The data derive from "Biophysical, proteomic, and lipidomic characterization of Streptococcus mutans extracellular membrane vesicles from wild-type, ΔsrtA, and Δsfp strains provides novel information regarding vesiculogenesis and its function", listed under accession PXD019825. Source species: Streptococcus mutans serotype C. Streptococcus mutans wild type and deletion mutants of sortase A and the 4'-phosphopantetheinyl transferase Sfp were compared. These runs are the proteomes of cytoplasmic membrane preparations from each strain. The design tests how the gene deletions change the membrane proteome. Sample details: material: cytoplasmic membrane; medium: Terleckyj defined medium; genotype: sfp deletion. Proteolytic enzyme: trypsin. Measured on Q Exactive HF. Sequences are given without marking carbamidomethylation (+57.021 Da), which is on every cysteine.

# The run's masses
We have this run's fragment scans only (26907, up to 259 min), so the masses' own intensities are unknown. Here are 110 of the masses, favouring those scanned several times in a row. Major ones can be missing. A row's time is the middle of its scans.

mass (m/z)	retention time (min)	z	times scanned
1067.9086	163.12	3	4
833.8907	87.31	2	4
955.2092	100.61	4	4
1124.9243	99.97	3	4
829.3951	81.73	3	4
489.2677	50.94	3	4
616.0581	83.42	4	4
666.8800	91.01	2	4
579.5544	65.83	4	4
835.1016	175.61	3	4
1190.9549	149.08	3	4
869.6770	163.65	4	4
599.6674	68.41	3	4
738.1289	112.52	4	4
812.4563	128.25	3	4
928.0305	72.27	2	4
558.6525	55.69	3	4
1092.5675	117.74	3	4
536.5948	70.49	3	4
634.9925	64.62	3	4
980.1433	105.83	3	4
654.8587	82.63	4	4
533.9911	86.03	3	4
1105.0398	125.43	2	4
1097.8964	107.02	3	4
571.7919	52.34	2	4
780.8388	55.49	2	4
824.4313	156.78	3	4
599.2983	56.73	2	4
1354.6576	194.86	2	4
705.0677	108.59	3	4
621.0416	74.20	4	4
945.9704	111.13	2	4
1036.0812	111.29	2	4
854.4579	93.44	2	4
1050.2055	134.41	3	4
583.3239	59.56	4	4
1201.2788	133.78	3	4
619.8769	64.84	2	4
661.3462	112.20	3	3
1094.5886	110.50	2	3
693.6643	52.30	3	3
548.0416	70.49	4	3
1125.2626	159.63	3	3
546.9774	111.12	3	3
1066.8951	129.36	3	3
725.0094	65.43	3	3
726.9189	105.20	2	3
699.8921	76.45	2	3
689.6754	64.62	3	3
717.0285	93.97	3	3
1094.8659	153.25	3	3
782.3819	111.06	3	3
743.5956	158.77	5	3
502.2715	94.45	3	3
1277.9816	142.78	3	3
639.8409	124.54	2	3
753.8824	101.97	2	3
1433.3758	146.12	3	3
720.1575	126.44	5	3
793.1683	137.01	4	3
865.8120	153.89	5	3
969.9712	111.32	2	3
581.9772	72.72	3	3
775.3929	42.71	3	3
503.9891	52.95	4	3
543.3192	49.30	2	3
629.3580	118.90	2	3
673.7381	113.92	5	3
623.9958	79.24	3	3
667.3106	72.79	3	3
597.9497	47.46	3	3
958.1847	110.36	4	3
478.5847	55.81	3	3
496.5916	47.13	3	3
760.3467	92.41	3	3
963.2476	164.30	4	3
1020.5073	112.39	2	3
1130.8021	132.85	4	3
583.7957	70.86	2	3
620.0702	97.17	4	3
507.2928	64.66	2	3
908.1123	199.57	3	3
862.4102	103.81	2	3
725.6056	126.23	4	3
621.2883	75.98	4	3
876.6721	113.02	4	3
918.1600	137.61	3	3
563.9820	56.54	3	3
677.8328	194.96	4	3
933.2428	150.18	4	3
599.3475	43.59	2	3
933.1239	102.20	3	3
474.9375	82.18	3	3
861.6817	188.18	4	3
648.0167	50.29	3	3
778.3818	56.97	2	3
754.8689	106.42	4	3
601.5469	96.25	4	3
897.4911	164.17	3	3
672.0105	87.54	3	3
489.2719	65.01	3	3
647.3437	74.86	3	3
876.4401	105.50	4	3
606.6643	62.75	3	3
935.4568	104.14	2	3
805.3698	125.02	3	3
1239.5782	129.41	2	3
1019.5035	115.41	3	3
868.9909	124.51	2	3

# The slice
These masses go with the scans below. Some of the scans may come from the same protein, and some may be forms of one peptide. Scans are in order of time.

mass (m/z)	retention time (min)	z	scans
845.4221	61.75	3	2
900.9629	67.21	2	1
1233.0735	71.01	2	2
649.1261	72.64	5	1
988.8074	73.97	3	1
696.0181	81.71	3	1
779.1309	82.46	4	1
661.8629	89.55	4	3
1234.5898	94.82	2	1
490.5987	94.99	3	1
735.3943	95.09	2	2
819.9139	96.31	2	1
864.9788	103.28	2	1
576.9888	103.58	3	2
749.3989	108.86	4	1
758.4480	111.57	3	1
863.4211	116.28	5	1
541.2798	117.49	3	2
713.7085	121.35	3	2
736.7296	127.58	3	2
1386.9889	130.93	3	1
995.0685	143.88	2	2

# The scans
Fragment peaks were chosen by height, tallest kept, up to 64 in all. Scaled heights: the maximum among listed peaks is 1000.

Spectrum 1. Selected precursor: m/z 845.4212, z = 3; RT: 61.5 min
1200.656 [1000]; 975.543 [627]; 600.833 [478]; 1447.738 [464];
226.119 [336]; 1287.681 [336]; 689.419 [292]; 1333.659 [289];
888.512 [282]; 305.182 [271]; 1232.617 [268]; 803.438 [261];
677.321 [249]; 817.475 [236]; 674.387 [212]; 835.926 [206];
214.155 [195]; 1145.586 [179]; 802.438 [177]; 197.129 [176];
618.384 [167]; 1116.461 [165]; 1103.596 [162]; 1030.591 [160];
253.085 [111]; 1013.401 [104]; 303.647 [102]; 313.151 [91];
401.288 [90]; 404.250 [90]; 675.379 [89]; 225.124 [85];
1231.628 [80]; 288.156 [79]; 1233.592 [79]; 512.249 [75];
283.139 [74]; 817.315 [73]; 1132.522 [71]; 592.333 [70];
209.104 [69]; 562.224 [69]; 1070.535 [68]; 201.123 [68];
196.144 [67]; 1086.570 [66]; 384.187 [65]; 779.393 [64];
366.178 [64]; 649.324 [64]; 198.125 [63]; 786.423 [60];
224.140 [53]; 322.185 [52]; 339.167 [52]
Ion assignments:
305.182 → y3 +SAK
404.250 → y4 +V
618.384 → y6 +TI
689.419 → y7 +A
817.475 → y8 +Q
888.512 → y9 +A
975.543 → y10 +S
1103.596 → y11 +Q
1200.656 → y12 +P
600.833 → y12++
1287.681 → y13 +S
562.224 → b5
201.123 → y2-NH3
288.156 → y3-NH3
1086.570 → y11-NH3
817.315 → b8-NH3
1116.461 → b11-H2O
198.125 → int. PQ-CO
226.119 → int. PQ
313.151 → int. SPQ
384.187 → int. PQSA
512.249 → int. PQSAQ
Peptide: MTNNTGNTNVSLSPQSAQATIVSAK
How sure: 0.90
Other candidates: n/a
Protein: DUF4097 family beta strand repeat protein (IGS65_000250, A0AAX1K2D8)

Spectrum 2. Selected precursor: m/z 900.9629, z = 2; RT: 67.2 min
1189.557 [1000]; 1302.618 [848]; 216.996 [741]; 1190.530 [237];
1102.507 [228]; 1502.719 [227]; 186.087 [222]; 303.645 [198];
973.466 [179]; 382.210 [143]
Ion assignments:
973.466 → y8
1102.507 → y9 +E
1189.557 → y10 +S
1302.618 → y11 +L
1502.719 → y13 +TV
186.087 → b2 +QG
382.210 → b4-H2O
Peptide: QGITVLSENLEEAQNR
How sure: 0.90
Other candidates: n/a
Protein: Lysozyme family protein (IGS65_002845, A0AAX1K456)

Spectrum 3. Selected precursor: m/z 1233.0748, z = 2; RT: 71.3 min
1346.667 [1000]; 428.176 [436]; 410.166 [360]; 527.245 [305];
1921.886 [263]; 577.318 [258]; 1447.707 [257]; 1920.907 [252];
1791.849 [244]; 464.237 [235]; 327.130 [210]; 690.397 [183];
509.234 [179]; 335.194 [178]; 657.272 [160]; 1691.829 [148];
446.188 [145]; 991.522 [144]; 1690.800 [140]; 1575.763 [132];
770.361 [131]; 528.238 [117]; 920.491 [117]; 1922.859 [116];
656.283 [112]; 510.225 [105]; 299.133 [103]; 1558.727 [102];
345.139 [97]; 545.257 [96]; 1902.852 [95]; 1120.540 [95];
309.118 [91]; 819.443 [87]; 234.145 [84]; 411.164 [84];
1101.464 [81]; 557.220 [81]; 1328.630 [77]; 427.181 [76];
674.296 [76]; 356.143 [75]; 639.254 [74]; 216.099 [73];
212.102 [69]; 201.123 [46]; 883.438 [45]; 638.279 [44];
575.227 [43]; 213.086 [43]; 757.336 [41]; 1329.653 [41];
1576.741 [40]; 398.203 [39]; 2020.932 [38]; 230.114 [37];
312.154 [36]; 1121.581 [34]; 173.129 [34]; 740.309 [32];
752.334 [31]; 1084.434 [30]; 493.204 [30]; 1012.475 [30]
Ion assignments:
234.145 → y2 +SK
335.194 → y3 +T
464.237 → y4 +E
577.318 → y5 +I
690.397 → y6 +I
819.443 → y7 +E
920.491 → y8 +T
991.522 → y9 +A
1346.667 → y12 +PEE
1447.707 → y13 +T
1575.763 → y14 +Q
1690.800 → y15 +D
1791.849 → y16 +T
1920.907 → y17 +E
345.139 → b3 +ESQ
446.188 → b4 +T
545.257 → b5 +V
674.296 → b6 +E
1329.653 → y12-NH3
1558.727 → y14-NH3
1902.852 → y17-H2O
327.130 → b3-H2O
428.176 → b4-H2O
527.245 → b5-H2O
528.238 → b5-NH3
656.283 → b6-H2O
657.272 → b6-NH3
757.336 → b7-H2O
1101.464 → b10-H2O
173.129 → int. TV-CO
201.123 → int. TV
212.102 → int. QT-H2O
216.099 → int. SQ
230.114 → int. QT
356.143 → int. PEE
427.181 → int. PEEA
Peptide: ESQTVETDQTPEEATEIIETSK
How sure: 0.99
Other candidates: n/a
Protein: Secreted protein (SMU_1787c, Q8DSJ6)

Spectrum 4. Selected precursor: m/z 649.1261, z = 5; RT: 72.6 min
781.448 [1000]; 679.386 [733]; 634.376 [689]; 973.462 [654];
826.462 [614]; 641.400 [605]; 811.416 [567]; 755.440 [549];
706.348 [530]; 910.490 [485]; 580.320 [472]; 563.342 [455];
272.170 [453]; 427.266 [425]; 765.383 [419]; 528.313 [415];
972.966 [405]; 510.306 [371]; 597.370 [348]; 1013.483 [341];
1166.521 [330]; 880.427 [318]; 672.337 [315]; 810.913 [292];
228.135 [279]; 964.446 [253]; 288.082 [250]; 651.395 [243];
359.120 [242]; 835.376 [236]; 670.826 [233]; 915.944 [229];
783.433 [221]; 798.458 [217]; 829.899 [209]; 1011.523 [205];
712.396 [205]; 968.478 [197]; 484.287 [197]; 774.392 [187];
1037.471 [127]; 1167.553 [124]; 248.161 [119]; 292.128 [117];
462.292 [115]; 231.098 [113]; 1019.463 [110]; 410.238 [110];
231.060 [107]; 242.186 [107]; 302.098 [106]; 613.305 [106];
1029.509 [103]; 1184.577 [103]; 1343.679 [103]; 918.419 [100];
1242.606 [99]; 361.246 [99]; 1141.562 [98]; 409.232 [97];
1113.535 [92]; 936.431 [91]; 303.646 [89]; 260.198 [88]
Ion assignments:
260.198 → y2 +LK
484.287 → y4 +SH
597.370 → y5 +L
712.396 → y6 +D
783.433 → y7 +A
1013.483 → y9 +DD
1343.679 → y12 +TTK
672.337 → y12++
765.383 → y13++ +W
829.899 → y14++ +E
880.427 → y15++ +T
915.944 → y16++ +A
972.966 → y17++ +N
1029.509 → y18++ +I
427.266 → b4
528.313 → b5 +T
641.400 → b6 +I
755.440 → b7 +N
1184.577 → b12
242.186 → y2-H2O
613.305 → y11-NH3++
964.446 → y17-NH3++
410.238 → b4-NH3
510.306 → b5-H2O
1167.553 → b12-NH3
228.135 → int. IN
231.060 → int. DD
231.098 → int. TE
288.082 → int. GDD
302.098 → int. DDA
359.120 → int. AGDD
973.462 → y17++ isotope
Peptide: KGQITINAGDDAINATEWTTKDDADLSHLK
How sure: 0.99
Other candidates: n/a
Protein: Carbohydrate-binding domain-containing protein (SMU_63c, Q8DWI5)

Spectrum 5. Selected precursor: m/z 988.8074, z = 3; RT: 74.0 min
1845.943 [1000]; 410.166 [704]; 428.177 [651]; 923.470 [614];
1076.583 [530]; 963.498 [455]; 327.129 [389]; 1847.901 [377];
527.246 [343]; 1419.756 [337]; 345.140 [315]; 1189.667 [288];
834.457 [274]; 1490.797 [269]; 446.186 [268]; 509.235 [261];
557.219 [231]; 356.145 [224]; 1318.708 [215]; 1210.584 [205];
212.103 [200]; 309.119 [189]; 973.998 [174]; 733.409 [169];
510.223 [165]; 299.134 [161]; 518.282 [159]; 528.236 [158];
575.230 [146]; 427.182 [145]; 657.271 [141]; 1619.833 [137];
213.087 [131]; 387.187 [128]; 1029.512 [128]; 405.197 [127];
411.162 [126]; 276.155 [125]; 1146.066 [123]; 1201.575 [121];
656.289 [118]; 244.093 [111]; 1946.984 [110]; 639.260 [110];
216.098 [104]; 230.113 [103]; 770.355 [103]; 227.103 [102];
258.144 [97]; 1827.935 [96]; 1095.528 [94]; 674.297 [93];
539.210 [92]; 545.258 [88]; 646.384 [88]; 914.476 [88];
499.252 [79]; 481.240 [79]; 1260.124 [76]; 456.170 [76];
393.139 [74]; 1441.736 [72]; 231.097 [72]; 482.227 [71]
Compared with scan 3, this peptide measures about 499.27 Da heavier. The peaks in common include that scan's b3, b4, b5 and b6. Shifted by that mass: that scan's y2 to 733.409 (y6 here), y3 to 834.457 (y7 here), y4 to 963.498 (y8 here), y5 to 1076.583 (y9 here), y6 to 1189.667 (y10 here).
Ion assignments:
276.155 → y2 +EK
405.197 → y3 +E
518.282 → y4 +I
646.384 → y5 +K
733.409 → y6 +S
834.457 → y7 +T
963.498 → y8 +E
1076.583 → y9 +I
1189.667 → y10 +I
1318.708 → y11 +E
1419.756 → y12 +T
1490.797 → y13 +A
1619.833 → y14 +E
1845.943 → y16 +PE
923.470 → y16++
1946.984 → y17 +T
973.998 → y17++
1095.528 → y19++ +DQ
1146.066 → y20++ +T
1210.584 → y21++ +E
1260.124 → y22++ +V
345.140 → b3 +ESQ
446.186 → b4 +T
545.258 → b5 +V
674.297 → b6 +E
258.144 → y2-H2O
387.187 → y3-H2O
1827.935 → y16-H2O
1029.512 → y18-NH3++
1201.575 → y21-H2O++
327.129 → b3-H2O
428.177 → b4-H2O
527.246 → b5-H2O
528.236 → b5-NH3
656.289 → b6-H2O
657.271 → b6-NH3
212.103 → int. QT-H2O
213.087 → int. ET-H2O
216.098 → int. SQ
227.103 → int. PE
230.113 → int. QT
231.097 → int. ET
244.093 → int. DQ
356.145 → int. PEE
427.182 → int. PEEA
Peptide: ESQTVETDQTPEEATEIIETSKIEEK
How sure: 0.99
Other candidates: n/a
Protein: Secreted protein (SMU_1787c, Q8DSJ6)

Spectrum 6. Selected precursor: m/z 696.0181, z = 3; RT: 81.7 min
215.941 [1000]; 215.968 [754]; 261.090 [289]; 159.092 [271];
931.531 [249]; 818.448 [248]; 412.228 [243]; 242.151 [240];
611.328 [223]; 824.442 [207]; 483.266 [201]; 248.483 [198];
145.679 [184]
Ion assignments:
412.228 → y3 +HQK
483.266 → y4 +A
611.328 → y5 +Q
824.442 → y7 +NV
261.090 → b2 +EM
Peptide: EMLQLQDYLQNVQAHQK
How sure: 0.90
Other candidates: n/a
Protein: Putative transcriptional regulator MtlR (mtlR, Q02425)

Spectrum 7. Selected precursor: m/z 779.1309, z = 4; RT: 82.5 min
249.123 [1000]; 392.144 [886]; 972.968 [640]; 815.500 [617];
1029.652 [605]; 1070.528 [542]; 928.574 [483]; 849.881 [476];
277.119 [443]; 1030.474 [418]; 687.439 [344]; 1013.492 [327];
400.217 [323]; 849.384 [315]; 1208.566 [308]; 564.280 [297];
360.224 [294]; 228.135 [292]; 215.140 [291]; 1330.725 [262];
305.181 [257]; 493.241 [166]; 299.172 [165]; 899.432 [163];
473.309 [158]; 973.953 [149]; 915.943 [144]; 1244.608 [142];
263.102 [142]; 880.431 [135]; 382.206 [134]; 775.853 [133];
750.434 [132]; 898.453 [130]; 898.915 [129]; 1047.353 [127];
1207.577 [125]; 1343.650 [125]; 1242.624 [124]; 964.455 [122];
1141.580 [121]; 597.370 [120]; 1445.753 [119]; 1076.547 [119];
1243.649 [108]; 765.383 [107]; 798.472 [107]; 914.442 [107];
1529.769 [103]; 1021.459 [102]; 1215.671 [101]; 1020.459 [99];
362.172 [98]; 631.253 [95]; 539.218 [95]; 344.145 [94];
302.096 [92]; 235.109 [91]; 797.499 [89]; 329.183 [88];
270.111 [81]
Against scan 4, the neutral mass is about 128.10 Da lighter. Recurring here: scan 4's y5, y9, y13++, y15++, y16++ and y17++. Shifted by that mass: scan 4's b4 to 299.172 (b3 here), b5 to 400.217 (b4 here).
Ion assignments:
597.370 → y5
898.453 → y8 +DAD
1013.492 → y9 +D
1141.580 → y10 +K
1242.624 → y11 +T
1529.769 → y13 +WT
765.383 → y13++
880.431 → y15++ +TE
915.943 → y16++ +A
972.968 → y17++ +N
1208.566 → y22++
299.172 → b3 +GQI
400.217 → b4 +T
964.455 → y17-NH3++
382.206 → b4-H2O
302.096 → int. DDA
329.183 → int. TIN
Peptide: GQITINAGDDAINATEWTTKDDADLSHLK
How sure: 0.90
Other candidates: n/a
Protein: Carbohydrate-binding domain-containing protein (SMU_63c, Q8DWI5)
Likely interfering peptide: LDDGETIQTIINVK [z=2] - b3 344.145, y3 360.224, y4 473.309, b6 631.253, y6 687.439, y7 815.500, y12 1330.725, y13 1445.753

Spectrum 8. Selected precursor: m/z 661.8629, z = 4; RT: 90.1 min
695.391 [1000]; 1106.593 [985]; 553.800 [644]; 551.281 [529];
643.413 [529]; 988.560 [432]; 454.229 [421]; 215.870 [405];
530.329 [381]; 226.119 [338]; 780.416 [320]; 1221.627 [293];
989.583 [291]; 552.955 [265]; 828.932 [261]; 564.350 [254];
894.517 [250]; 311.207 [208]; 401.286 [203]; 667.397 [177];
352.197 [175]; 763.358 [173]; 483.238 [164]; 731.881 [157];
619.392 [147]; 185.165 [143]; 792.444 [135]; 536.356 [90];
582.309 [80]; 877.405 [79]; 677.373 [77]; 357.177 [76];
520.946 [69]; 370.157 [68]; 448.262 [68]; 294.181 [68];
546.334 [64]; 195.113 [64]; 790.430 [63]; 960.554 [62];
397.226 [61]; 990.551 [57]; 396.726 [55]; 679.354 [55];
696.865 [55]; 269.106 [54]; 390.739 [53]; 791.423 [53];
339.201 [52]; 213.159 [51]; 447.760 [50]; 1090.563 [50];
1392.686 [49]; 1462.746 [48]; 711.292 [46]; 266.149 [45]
Ion assignments:
401.286 → y3 +ILR
530.329 → y4 +E
643.413 → y5 +L
390.739 → y6++ +H
894.517 → y7 +N
447.760 → y7++
1106.593 → y9 +PD
553.800 → y9++
1221.627 → y10 +D
1462.746 → y13 +AGI
731.881 → y13++
780.416 → y14++ +P
828.932 → y15++ +P
552.955 → y15+++
213.159 → b2 +LV
564.350 → b5 +LTH
695.391 → b6 +M
792.444 → b7 +P
396.726 → b7++
988.560 → b9 +PV
546.334 → b5-H2O
677.373 → b6-H2O
185.165 → a2
536.356 → a5
667.397 → a6
195.113 → int. PP
226.119 → int. PAG
266.149 → int. PPA
269.106 → int. HM
294.181 → int. PPV
339.201 → int. PAGI
352.197 → int. LTH
357.177 → int. AGID
370.157 → int. THM
454.229 → int. PAGID
483.238 → int. LTHM
551.281 → int. PPAGID
Peptide: LVLTHMPPVPPAGIDPDNHLEILR
How sure: 0.99
Other candidates: n/a
Protein: MBL fold metallo-hydrolase (IGS65_006335, A0AAX1K0V8)

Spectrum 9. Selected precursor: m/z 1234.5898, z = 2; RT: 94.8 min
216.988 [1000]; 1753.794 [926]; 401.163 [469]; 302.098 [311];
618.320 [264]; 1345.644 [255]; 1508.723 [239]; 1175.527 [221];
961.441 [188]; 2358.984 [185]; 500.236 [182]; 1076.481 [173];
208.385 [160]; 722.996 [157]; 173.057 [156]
Ion assignments:
618.320 → y5
961.441 → y8 +EVD
1076.481 → y9 +D
1345.644 → y12 +AVV
1508.723 → y13 +Y
1753.794 → y16 +GGM
173.057 → b2 +GD
302.098 → b3 +E
401.163 → b4 +V
500.236 → b5 +V
1175.527 → b12-H2O
Peptide: GDEVVTIGGMYAVVDEVDNDNKK isolated at M+1
How sure: 0.90
Other candidates: n/a
Protein: Secreted protein (SMU_1787c, Q8DSJ6)

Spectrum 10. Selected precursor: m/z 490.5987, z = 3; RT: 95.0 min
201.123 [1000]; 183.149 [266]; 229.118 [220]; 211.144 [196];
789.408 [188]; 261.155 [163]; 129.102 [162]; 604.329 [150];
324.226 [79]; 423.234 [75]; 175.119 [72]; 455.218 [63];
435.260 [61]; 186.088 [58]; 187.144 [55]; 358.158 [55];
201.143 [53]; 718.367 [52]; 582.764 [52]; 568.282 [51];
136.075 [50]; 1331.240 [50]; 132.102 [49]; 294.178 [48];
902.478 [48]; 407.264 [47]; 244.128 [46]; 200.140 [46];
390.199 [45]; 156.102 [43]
Ion assignments:
261.155 → y2 +NK
390.199 → y3 +E
604.329 → y5 +LT
718.367 → y6 +N
789.408 → y7 +A
902.478 → y8 +L
229.118 → b2 +DI
358.158 → b3 +E
455.218 → b4 +P
129.102 → y1-H2O
244.128 → y2-NH3
201.123 → a2
183.149 → int. PL-CO
186.088 → int. AN
211.144 → int. PL
324.226 → int. PLL
Peptide: DIEPLLANLTENK
How sure: 0.99
Other candidates: n/a
Protein: 2,3,4,5-tetrahydropyridine-2,6-dicarboxylate N-acetyltransferase (dapH, Q8DVY7)

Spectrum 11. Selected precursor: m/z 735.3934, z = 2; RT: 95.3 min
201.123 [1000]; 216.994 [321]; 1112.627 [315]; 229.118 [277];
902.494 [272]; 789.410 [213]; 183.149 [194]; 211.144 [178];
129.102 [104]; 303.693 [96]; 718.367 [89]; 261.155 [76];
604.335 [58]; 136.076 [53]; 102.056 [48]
Same neutral mass as scan 10, at another charge and at about the same time. The peaks in common include scan 10's b2, y2, y5, y6, y7 and y8.
Ion assignments:
261.155 → y2 +NK
604.335 → y5 +LTE
718.367 → y6 +N
789.410 → y7 +A
902.494 → y8 +L
1112.627 → y10 +PL
229.118 → b2 +DI
129.102 → y1-H2O
201.123 → a2
183.149 → int. PL-CO
211.144 → int. PL
102.056 → Imm-E
Peptide: DIEPLLANLTENK
How sure: 0.99
Other candidates: n/a
Protein: 2,3,4,5-tetrahydropyridine-2,6-dicarboxylate N-acetyltransferase (dapH, Q8DVY7)

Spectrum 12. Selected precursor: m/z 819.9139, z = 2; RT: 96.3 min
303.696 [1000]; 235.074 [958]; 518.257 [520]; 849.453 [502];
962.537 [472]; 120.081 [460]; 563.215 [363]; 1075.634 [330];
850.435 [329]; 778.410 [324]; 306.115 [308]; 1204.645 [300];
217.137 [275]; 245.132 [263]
Ion assignments:
518.257 → y5
778.410 → y7 +FI
849.453 → y8 +A
962.537 → y9 +I
1075.634 → y10 +I
1204.645 → y11 +E
235.074 → b2 +M(ox)S
306.115 → b3 +A
563.215 → b5 +QE
120.081 → Imm-F
Peptide: M(ox)SAQEIIAFIGNAEK isolated at M+1
How sure: 0.99
Other candidates: n/a
Protein: 2,3,4,5-tetrahydropyridine-2,6-dicarboxylate N-acetyltransferase (dapH, Q8DVY7)

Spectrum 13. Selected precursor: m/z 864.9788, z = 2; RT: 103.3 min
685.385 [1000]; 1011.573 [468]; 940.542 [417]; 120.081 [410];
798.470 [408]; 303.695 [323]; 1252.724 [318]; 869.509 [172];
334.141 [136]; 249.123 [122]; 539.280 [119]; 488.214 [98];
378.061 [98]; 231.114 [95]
Ion assignments:
685.385 → y6
798.470 → y7 +L
869.509 → y8 +A
940.542 → y9 +A
1011.573 → y10 +A
1252.724 → y13 +GAL
231.114 → int. TF-H2O
249.123 → int. TF
334.141 → int. FEG
539.280 → int. PENVV
120.081 → Imm-F
Peptide: VTFEGALAAALPENVVK
How sure: 0.90
Other candidates: n/a
Protein: 2,3,4,5-tetrahydropyridine-2,6-dicarboxylate N-acetyltransferase (dapH, Q8DVY7)

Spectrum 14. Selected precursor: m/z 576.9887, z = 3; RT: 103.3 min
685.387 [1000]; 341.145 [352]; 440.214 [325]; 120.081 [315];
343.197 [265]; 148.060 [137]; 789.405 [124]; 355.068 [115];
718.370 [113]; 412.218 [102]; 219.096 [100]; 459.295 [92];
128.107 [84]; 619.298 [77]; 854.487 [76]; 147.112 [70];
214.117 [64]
Ion assignments:
147.112 → y1 +K
459.295 → y4 +NVV
685.387 → y6 +PE
343.197 → y6++
718.370 → b7
789.405 → b8 +A
214.117 → int. NV
341.145 → int. PEN
440.214 → int. PENV
120.081 → Imm-F
Peptide: VTFEGALAAALPENVVK
How sure: 0.90
Other candidates: n/a
Protein: 2,3,4,5-tetrahydropyridine-2,6-dicarboxylate N-acetyltransferase (dapH, Q8DVY7)

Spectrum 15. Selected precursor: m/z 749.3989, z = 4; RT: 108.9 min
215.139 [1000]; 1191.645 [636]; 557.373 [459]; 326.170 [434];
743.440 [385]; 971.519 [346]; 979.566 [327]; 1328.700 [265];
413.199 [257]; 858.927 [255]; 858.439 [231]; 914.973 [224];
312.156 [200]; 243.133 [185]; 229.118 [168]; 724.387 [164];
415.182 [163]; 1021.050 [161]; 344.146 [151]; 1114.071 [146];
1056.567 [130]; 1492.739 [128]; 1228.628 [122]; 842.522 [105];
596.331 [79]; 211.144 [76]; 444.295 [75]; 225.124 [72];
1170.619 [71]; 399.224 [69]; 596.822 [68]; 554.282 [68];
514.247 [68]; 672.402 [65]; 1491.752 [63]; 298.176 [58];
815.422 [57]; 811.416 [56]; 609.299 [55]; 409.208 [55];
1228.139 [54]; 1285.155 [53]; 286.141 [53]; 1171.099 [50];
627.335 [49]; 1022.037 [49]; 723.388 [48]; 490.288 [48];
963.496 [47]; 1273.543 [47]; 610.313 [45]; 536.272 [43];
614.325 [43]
Ion assignments:
444.295 → y4
557.373 → y5 +L
672.402 → y6 +D
743.440 → y7 +A
842.522 → y8 +V
979.566 → y9 +H
490.288 → y9++
1191.645 → y11 +PD
596.331 → y11++
1328.700 → y12 +H
1491.752 → y13 +Y
858.439 → y15++ +SH
914.973 → y16++ +I
610.313 → y16+++
971.519 → y17++ +I
1021.050 → y18++ +V
1056.567 → y19++ +A
1114.071 → y20++ +D
1170.619 → y21++ +L
1228.139 → y22++ +D
243.133 → b2 +EI
225.124 → b2-H2O
312.156 → b3-H2O
409.208 → b4-H2O
215.139 → a2
211.144 → int. PL
229.118 → int. LD
286.141 → int. DAV
298.176 → int. ISP
326.170 → int. PLD
344.146 → int. DLD
399.224 → int. LDAV
413.199 → int. SPLD
415.182 → int. DLDA
554.282 → int. PLDLD
Peptide: EISPLDLDAVIISHYHPDHVADLGVLR
How sure: 0.99
Other candidates: n/a
Protein: MBL fold metallo-hydrolase (IGS65_006335, A0AAX1K0V8)

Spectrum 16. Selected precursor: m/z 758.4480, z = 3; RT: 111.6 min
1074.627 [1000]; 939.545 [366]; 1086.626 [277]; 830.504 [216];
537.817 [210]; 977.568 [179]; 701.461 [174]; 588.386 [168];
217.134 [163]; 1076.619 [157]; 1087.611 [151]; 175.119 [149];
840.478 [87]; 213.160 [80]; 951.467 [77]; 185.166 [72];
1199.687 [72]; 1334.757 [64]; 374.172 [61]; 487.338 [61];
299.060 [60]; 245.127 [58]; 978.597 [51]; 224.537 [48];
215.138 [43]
Ion assignments:
175.119 → y1 +R
487.338 → y4 +AIK
588.386 → y5 +T
701.461 → y6 +L
830.504 → y7 +E
977.568 → y8 +F
1074.627 → y9 +P
537.817 → y9++
1334.757 → y11 +FL
840.478 → b8
939.545 → b9 +V
1086.626 → b10 +F
1199.687 → b11 +L
185.166 → int. IV-CO
213.160 → int. IV
215.138 → int. LT
217.134 → int. PF-CO
245.127 → int. PF
374.172 → int. PFE
Peptide: KIVLDVDGVFLPFELTAIKR
How sure: 0.99
Other candidates: n/a
Protein: Secreted protein (SMU_1787c, Q8DSJ6)

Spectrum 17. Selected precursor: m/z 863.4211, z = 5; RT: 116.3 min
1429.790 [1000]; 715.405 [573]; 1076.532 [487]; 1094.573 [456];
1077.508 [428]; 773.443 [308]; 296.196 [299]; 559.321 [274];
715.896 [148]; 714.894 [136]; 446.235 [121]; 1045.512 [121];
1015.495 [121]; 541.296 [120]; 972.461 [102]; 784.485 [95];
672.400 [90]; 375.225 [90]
Ion assignments: nothing assigned
Peptide: none found

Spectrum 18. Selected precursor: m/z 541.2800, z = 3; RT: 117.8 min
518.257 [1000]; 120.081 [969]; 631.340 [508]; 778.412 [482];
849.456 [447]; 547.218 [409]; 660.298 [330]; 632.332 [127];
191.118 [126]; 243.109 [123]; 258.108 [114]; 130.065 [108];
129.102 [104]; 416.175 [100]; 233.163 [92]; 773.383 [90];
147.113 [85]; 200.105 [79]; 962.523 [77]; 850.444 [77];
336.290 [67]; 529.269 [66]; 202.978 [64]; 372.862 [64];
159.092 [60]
Ion assignments:
147.113 → y1 +K
518.257 → y5
631.340 → y6 +I
778.412 → y7 +F
849.456 → y8 +A
962.523 → y9 +I
547.218 → b5
660.298 → b6 +I
773.383 → b7 +I
129.102 → y1-H2O
200.105 → int. AQ
243.109 → int. GNA
258.108 → int. QE
416.175 → int. SAQE
120.081 → Imm-F
Peptide: MSAQEIIAFIGNAEK
How sure: 0.99
Other candidates: n/a
Protein: 2,3,4,5-tetrahydropyridine-2,6-dicarboxylate N-acetyltransferase (dapH, Q8DVY7)

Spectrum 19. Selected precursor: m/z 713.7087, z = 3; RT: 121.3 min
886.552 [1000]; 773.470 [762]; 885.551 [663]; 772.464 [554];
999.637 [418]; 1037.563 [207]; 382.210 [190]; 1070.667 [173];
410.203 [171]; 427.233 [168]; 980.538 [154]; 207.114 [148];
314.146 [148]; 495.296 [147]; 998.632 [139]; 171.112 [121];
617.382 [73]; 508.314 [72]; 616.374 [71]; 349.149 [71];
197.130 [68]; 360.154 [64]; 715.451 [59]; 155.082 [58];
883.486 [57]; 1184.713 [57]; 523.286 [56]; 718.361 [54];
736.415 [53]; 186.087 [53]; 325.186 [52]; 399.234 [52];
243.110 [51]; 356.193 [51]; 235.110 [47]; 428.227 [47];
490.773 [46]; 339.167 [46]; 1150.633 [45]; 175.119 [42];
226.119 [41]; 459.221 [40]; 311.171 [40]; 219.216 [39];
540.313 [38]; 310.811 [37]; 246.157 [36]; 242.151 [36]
Ion assignments:
508.314 → y4
736.415 → y6 +DI
883.486 → y7 +F
980.538 → y8 +P
490.773 → y8++
1037.563 → y9 +G
1150.633 → y10 +I
235.110 → b2 +AY
349.149 → b3 +N
207.114 → a2
Peptide: AYNVNGLEQIGPFDITFIK
How sure: 0.90
Other candidates: n/a
Protein: MBL fold metallo-hydrolase (IGS65_006335, A0AAX1K0V8)
Likely interfering peptide: LGANAILGVSIAVAR [z=2] - b2 171.112, y1 175.119, y2 246.157, b4 356.193, b6 540.313, y6 616.374, y8 772.464, y9 885.551, y10 998.632

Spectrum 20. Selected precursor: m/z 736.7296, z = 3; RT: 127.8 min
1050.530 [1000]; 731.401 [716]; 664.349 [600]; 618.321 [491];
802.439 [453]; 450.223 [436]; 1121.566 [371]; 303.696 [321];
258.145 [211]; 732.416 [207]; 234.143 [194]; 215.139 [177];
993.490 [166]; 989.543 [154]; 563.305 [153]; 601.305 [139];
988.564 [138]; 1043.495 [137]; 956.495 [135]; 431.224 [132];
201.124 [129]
Ion assignments:
234.143 → y2 +SK
450.223 → y4 +TD
563.305 → y5 +I
664.349 → y6 +T
993.490 → y9 +DTI
1050.530 → y10 +G
1121.566 → y11 +A
618.321 → b6
731.401 → b7 +I
431.224 → y8-NH3++
601.305 → b6-NH3
215.139 → int. TI
258.145 → int. SGL
Peptide: QAYIAAIVSGLAGDTITITDSK
How sure: 0.90
Other candidates: n/a
Protein: Carbohydrate-binding domain-containing protein (SMU_63c, Q8DWI5)

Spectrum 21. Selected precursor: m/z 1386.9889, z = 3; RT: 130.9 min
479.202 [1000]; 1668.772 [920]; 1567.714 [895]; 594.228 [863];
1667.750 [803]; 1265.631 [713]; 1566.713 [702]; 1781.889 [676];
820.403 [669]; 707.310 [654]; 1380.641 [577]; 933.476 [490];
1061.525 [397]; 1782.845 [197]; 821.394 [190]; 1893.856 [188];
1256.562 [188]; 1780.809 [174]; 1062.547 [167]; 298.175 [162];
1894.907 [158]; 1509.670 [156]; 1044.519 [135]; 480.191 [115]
Ion assignments:
479.202 → y4
594.228 → y5 +D
707.310 → y6 +I
820.403 → y7 +L
933.476 → y8 +L
1061.525 → y9 +Q
1265.631 → y11 +GF
1380.641 → y12 +D
1509.670 → y13 +E
1566.713 → y14 +G
1667.750 → y15 +T
1780.809 → y16 +L
1782.845 → b32++
1044.519 → y9-NH3
298.175 → b3-H2O
1567.714 → y14 isotope
Peptide: LTTLGCWGAYPYKDEGTTSYLLTGEDGFQLLIDCGSR isolated at M+1
How sure: 0.90
Other candidates: n/a
Protein: MBL fold metallo-hydrolase (IGS65_006335, A0AAX1K0V8)

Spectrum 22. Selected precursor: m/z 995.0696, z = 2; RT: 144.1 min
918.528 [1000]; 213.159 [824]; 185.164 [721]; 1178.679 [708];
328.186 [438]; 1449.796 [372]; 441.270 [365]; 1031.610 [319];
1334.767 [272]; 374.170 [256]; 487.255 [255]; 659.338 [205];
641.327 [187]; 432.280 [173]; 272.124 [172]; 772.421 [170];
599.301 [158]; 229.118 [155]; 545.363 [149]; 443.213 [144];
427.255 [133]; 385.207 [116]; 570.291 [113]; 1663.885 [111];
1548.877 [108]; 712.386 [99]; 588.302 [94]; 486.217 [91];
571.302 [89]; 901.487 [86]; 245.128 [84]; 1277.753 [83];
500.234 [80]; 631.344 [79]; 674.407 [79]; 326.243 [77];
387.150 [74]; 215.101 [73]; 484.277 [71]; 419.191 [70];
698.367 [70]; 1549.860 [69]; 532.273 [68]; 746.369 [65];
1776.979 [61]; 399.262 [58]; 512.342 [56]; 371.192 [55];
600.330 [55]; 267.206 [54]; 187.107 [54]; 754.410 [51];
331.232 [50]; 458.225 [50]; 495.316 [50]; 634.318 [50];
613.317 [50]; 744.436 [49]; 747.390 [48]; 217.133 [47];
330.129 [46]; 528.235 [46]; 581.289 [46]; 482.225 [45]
Ion assignments:
331.232 → y3 +AIK
432.280 → y4 +T
545.363 → y5 +L
674.407 → y6 +E
918.528 → y8 +PF
1031.610 → y9 +L
1178.679 → y10 +F
1277.753 → y11 +V
1334.767 → y12 +G
1449.796 → y13 +D
1548.877 → y14 +V
1663.885 → y15 +D
1776.979 → y16 +L
213.159 → b2 +IV
326.243 → b3 +L
441.270 → b4 +D
712.386 → b7 +VDG
185.164 → a2
187.107 → int. DV-CO
215.101 → int. DV
217.133 → int. PF-CO
229.118 → int. LD
245.128 → int. PF
272.124 → int. VDG
328.186 → int. VLD
330.129 → int. DVD
371.192 → int. VDGV
374.170 → int. PFE
387.150 → int. DVDG
399.262 → int. LTAI
419.191 → int. DGVF
427.255 → int. VLDV
443.213 → int. LDVD
487.255 → int. LPFE
588.302 → int. PFELT
659.338 → int. PFELTA
Peptide: IVLDVDGVFLPFELTAIK
How sure: 0.99
Other candidates: n/a
Protein: Secreted protein (SMU_1787c, Q8DSJ6)

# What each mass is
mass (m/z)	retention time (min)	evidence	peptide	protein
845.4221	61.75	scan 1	MTNNTGNTNVSLSPQSAQATIVSAK	DUF4097 family beta strand repeat protein (A0AAX1K2D8)
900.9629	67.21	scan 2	QGITVLSENLEEAQNR	Lysozyme family protein (A0AAX1K456)
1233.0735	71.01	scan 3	ESQTVETDQTPEEATEIIETSK	Secreted protein (Q8DSJ6)
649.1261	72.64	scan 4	KGQITINAGDDAINATEWTTKDDADLSHLK	Carbohydrate-binding domain-containing protein (Q8DWI5)
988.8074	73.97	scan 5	ESQTVETDQTPEEATEIIETSKIEEK	Secreted protein (Q8DSJ6)
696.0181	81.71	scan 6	EMLQLQDYLQNVQAHQK	mtlR
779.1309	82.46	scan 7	GQITINAGDDAINATEWTTKDDADLSHLK	Carbohydrate-binding domain-containing protein (Q8DWI5)
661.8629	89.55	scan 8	LVLTHMPPVPPAGIDPDNHLEILR	MBL fold metallo-hydrolase (A0AAX1K0V8)
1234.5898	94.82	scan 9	GDEVVTIGGMYAVVDEVDNDNKK isolated at M+1	Secreted protein (Q8DSJ6)
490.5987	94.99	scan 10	DIEPLLANLTENK	dapH
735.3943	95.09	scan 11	DIEPLLANLTENK	dapH
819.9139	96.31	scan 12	M(ox)SAQEIIAFIGNAEK isolated at M+1	dapH
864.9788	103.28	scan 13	VTFEGALAAALPENVVK	dapH
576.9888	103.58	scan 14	VTFEGALAAALPENVVK	dapH
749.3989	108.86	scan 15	EISPLDLDAVIISHYHPDHVADLGVLR	MBL fold metallo-hydrolase (A0AAX1K0V8)
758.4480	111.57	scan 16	KIVLDVDGVFLPFELTAIKR	Secreted protein (Q8DSJ6)
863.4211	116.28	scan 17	unlabelled	-
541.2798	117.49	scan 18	MSAQEIIAFIGNAEK	dapH
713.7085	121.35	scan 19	AYNVNGLEQIGPFDITFIK	MBL fold metallo-hydrolase (A0AAX1K0V8)
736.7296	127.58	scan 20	QAYIAAIVSGLAGDTITITDSK	Carbohydrate-binding domain-containing protein (Q8DWI5)
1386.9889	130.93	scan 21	LTTLGCWGAYPYKDEGTTSYLLTGEDGFQLLIDCGSR isolated at M+1	MBL fold metallo-hydrolase (A0AAX1K0V8)
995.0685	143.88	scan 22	IVLDVDGVFLPFELTAIK	Secreted protein (Q8DSJ6)

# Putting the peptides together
- Scans 3, 5, 9, 16 and 22: 5 peptides of Secreted protein (SMU_1787c, Q8DSJ6). These scans cover residues 40-81 and 86-111 of its 127 residues.
- Scans 4, 7 and 20: 3 peptides of Carbohydrate-binding domain-containing protein (SMU_63c, Q8DWI5). These scans cover residues 396-425 and 509-530 of its 613 residues.
- Scans 8, 15, 19 and 21: 4 peptides of MBL fold metallo-hydrolase (IGS65_006335, A0AAX1K0V8). These scans cover residues 3-39, 47-73, 114-132 and 209-232 of its 258 residues.
- Scans 10, 11, 12, 13, 14 and 18: 3 peptides of 2,3,4,5-tetrahydropyridine-2,6-dicarboxylate N-acetyltransferase (dapH, Q8DVY7). These scans cover residues 6-20, 26-42 and 53-65 of its 232 residues.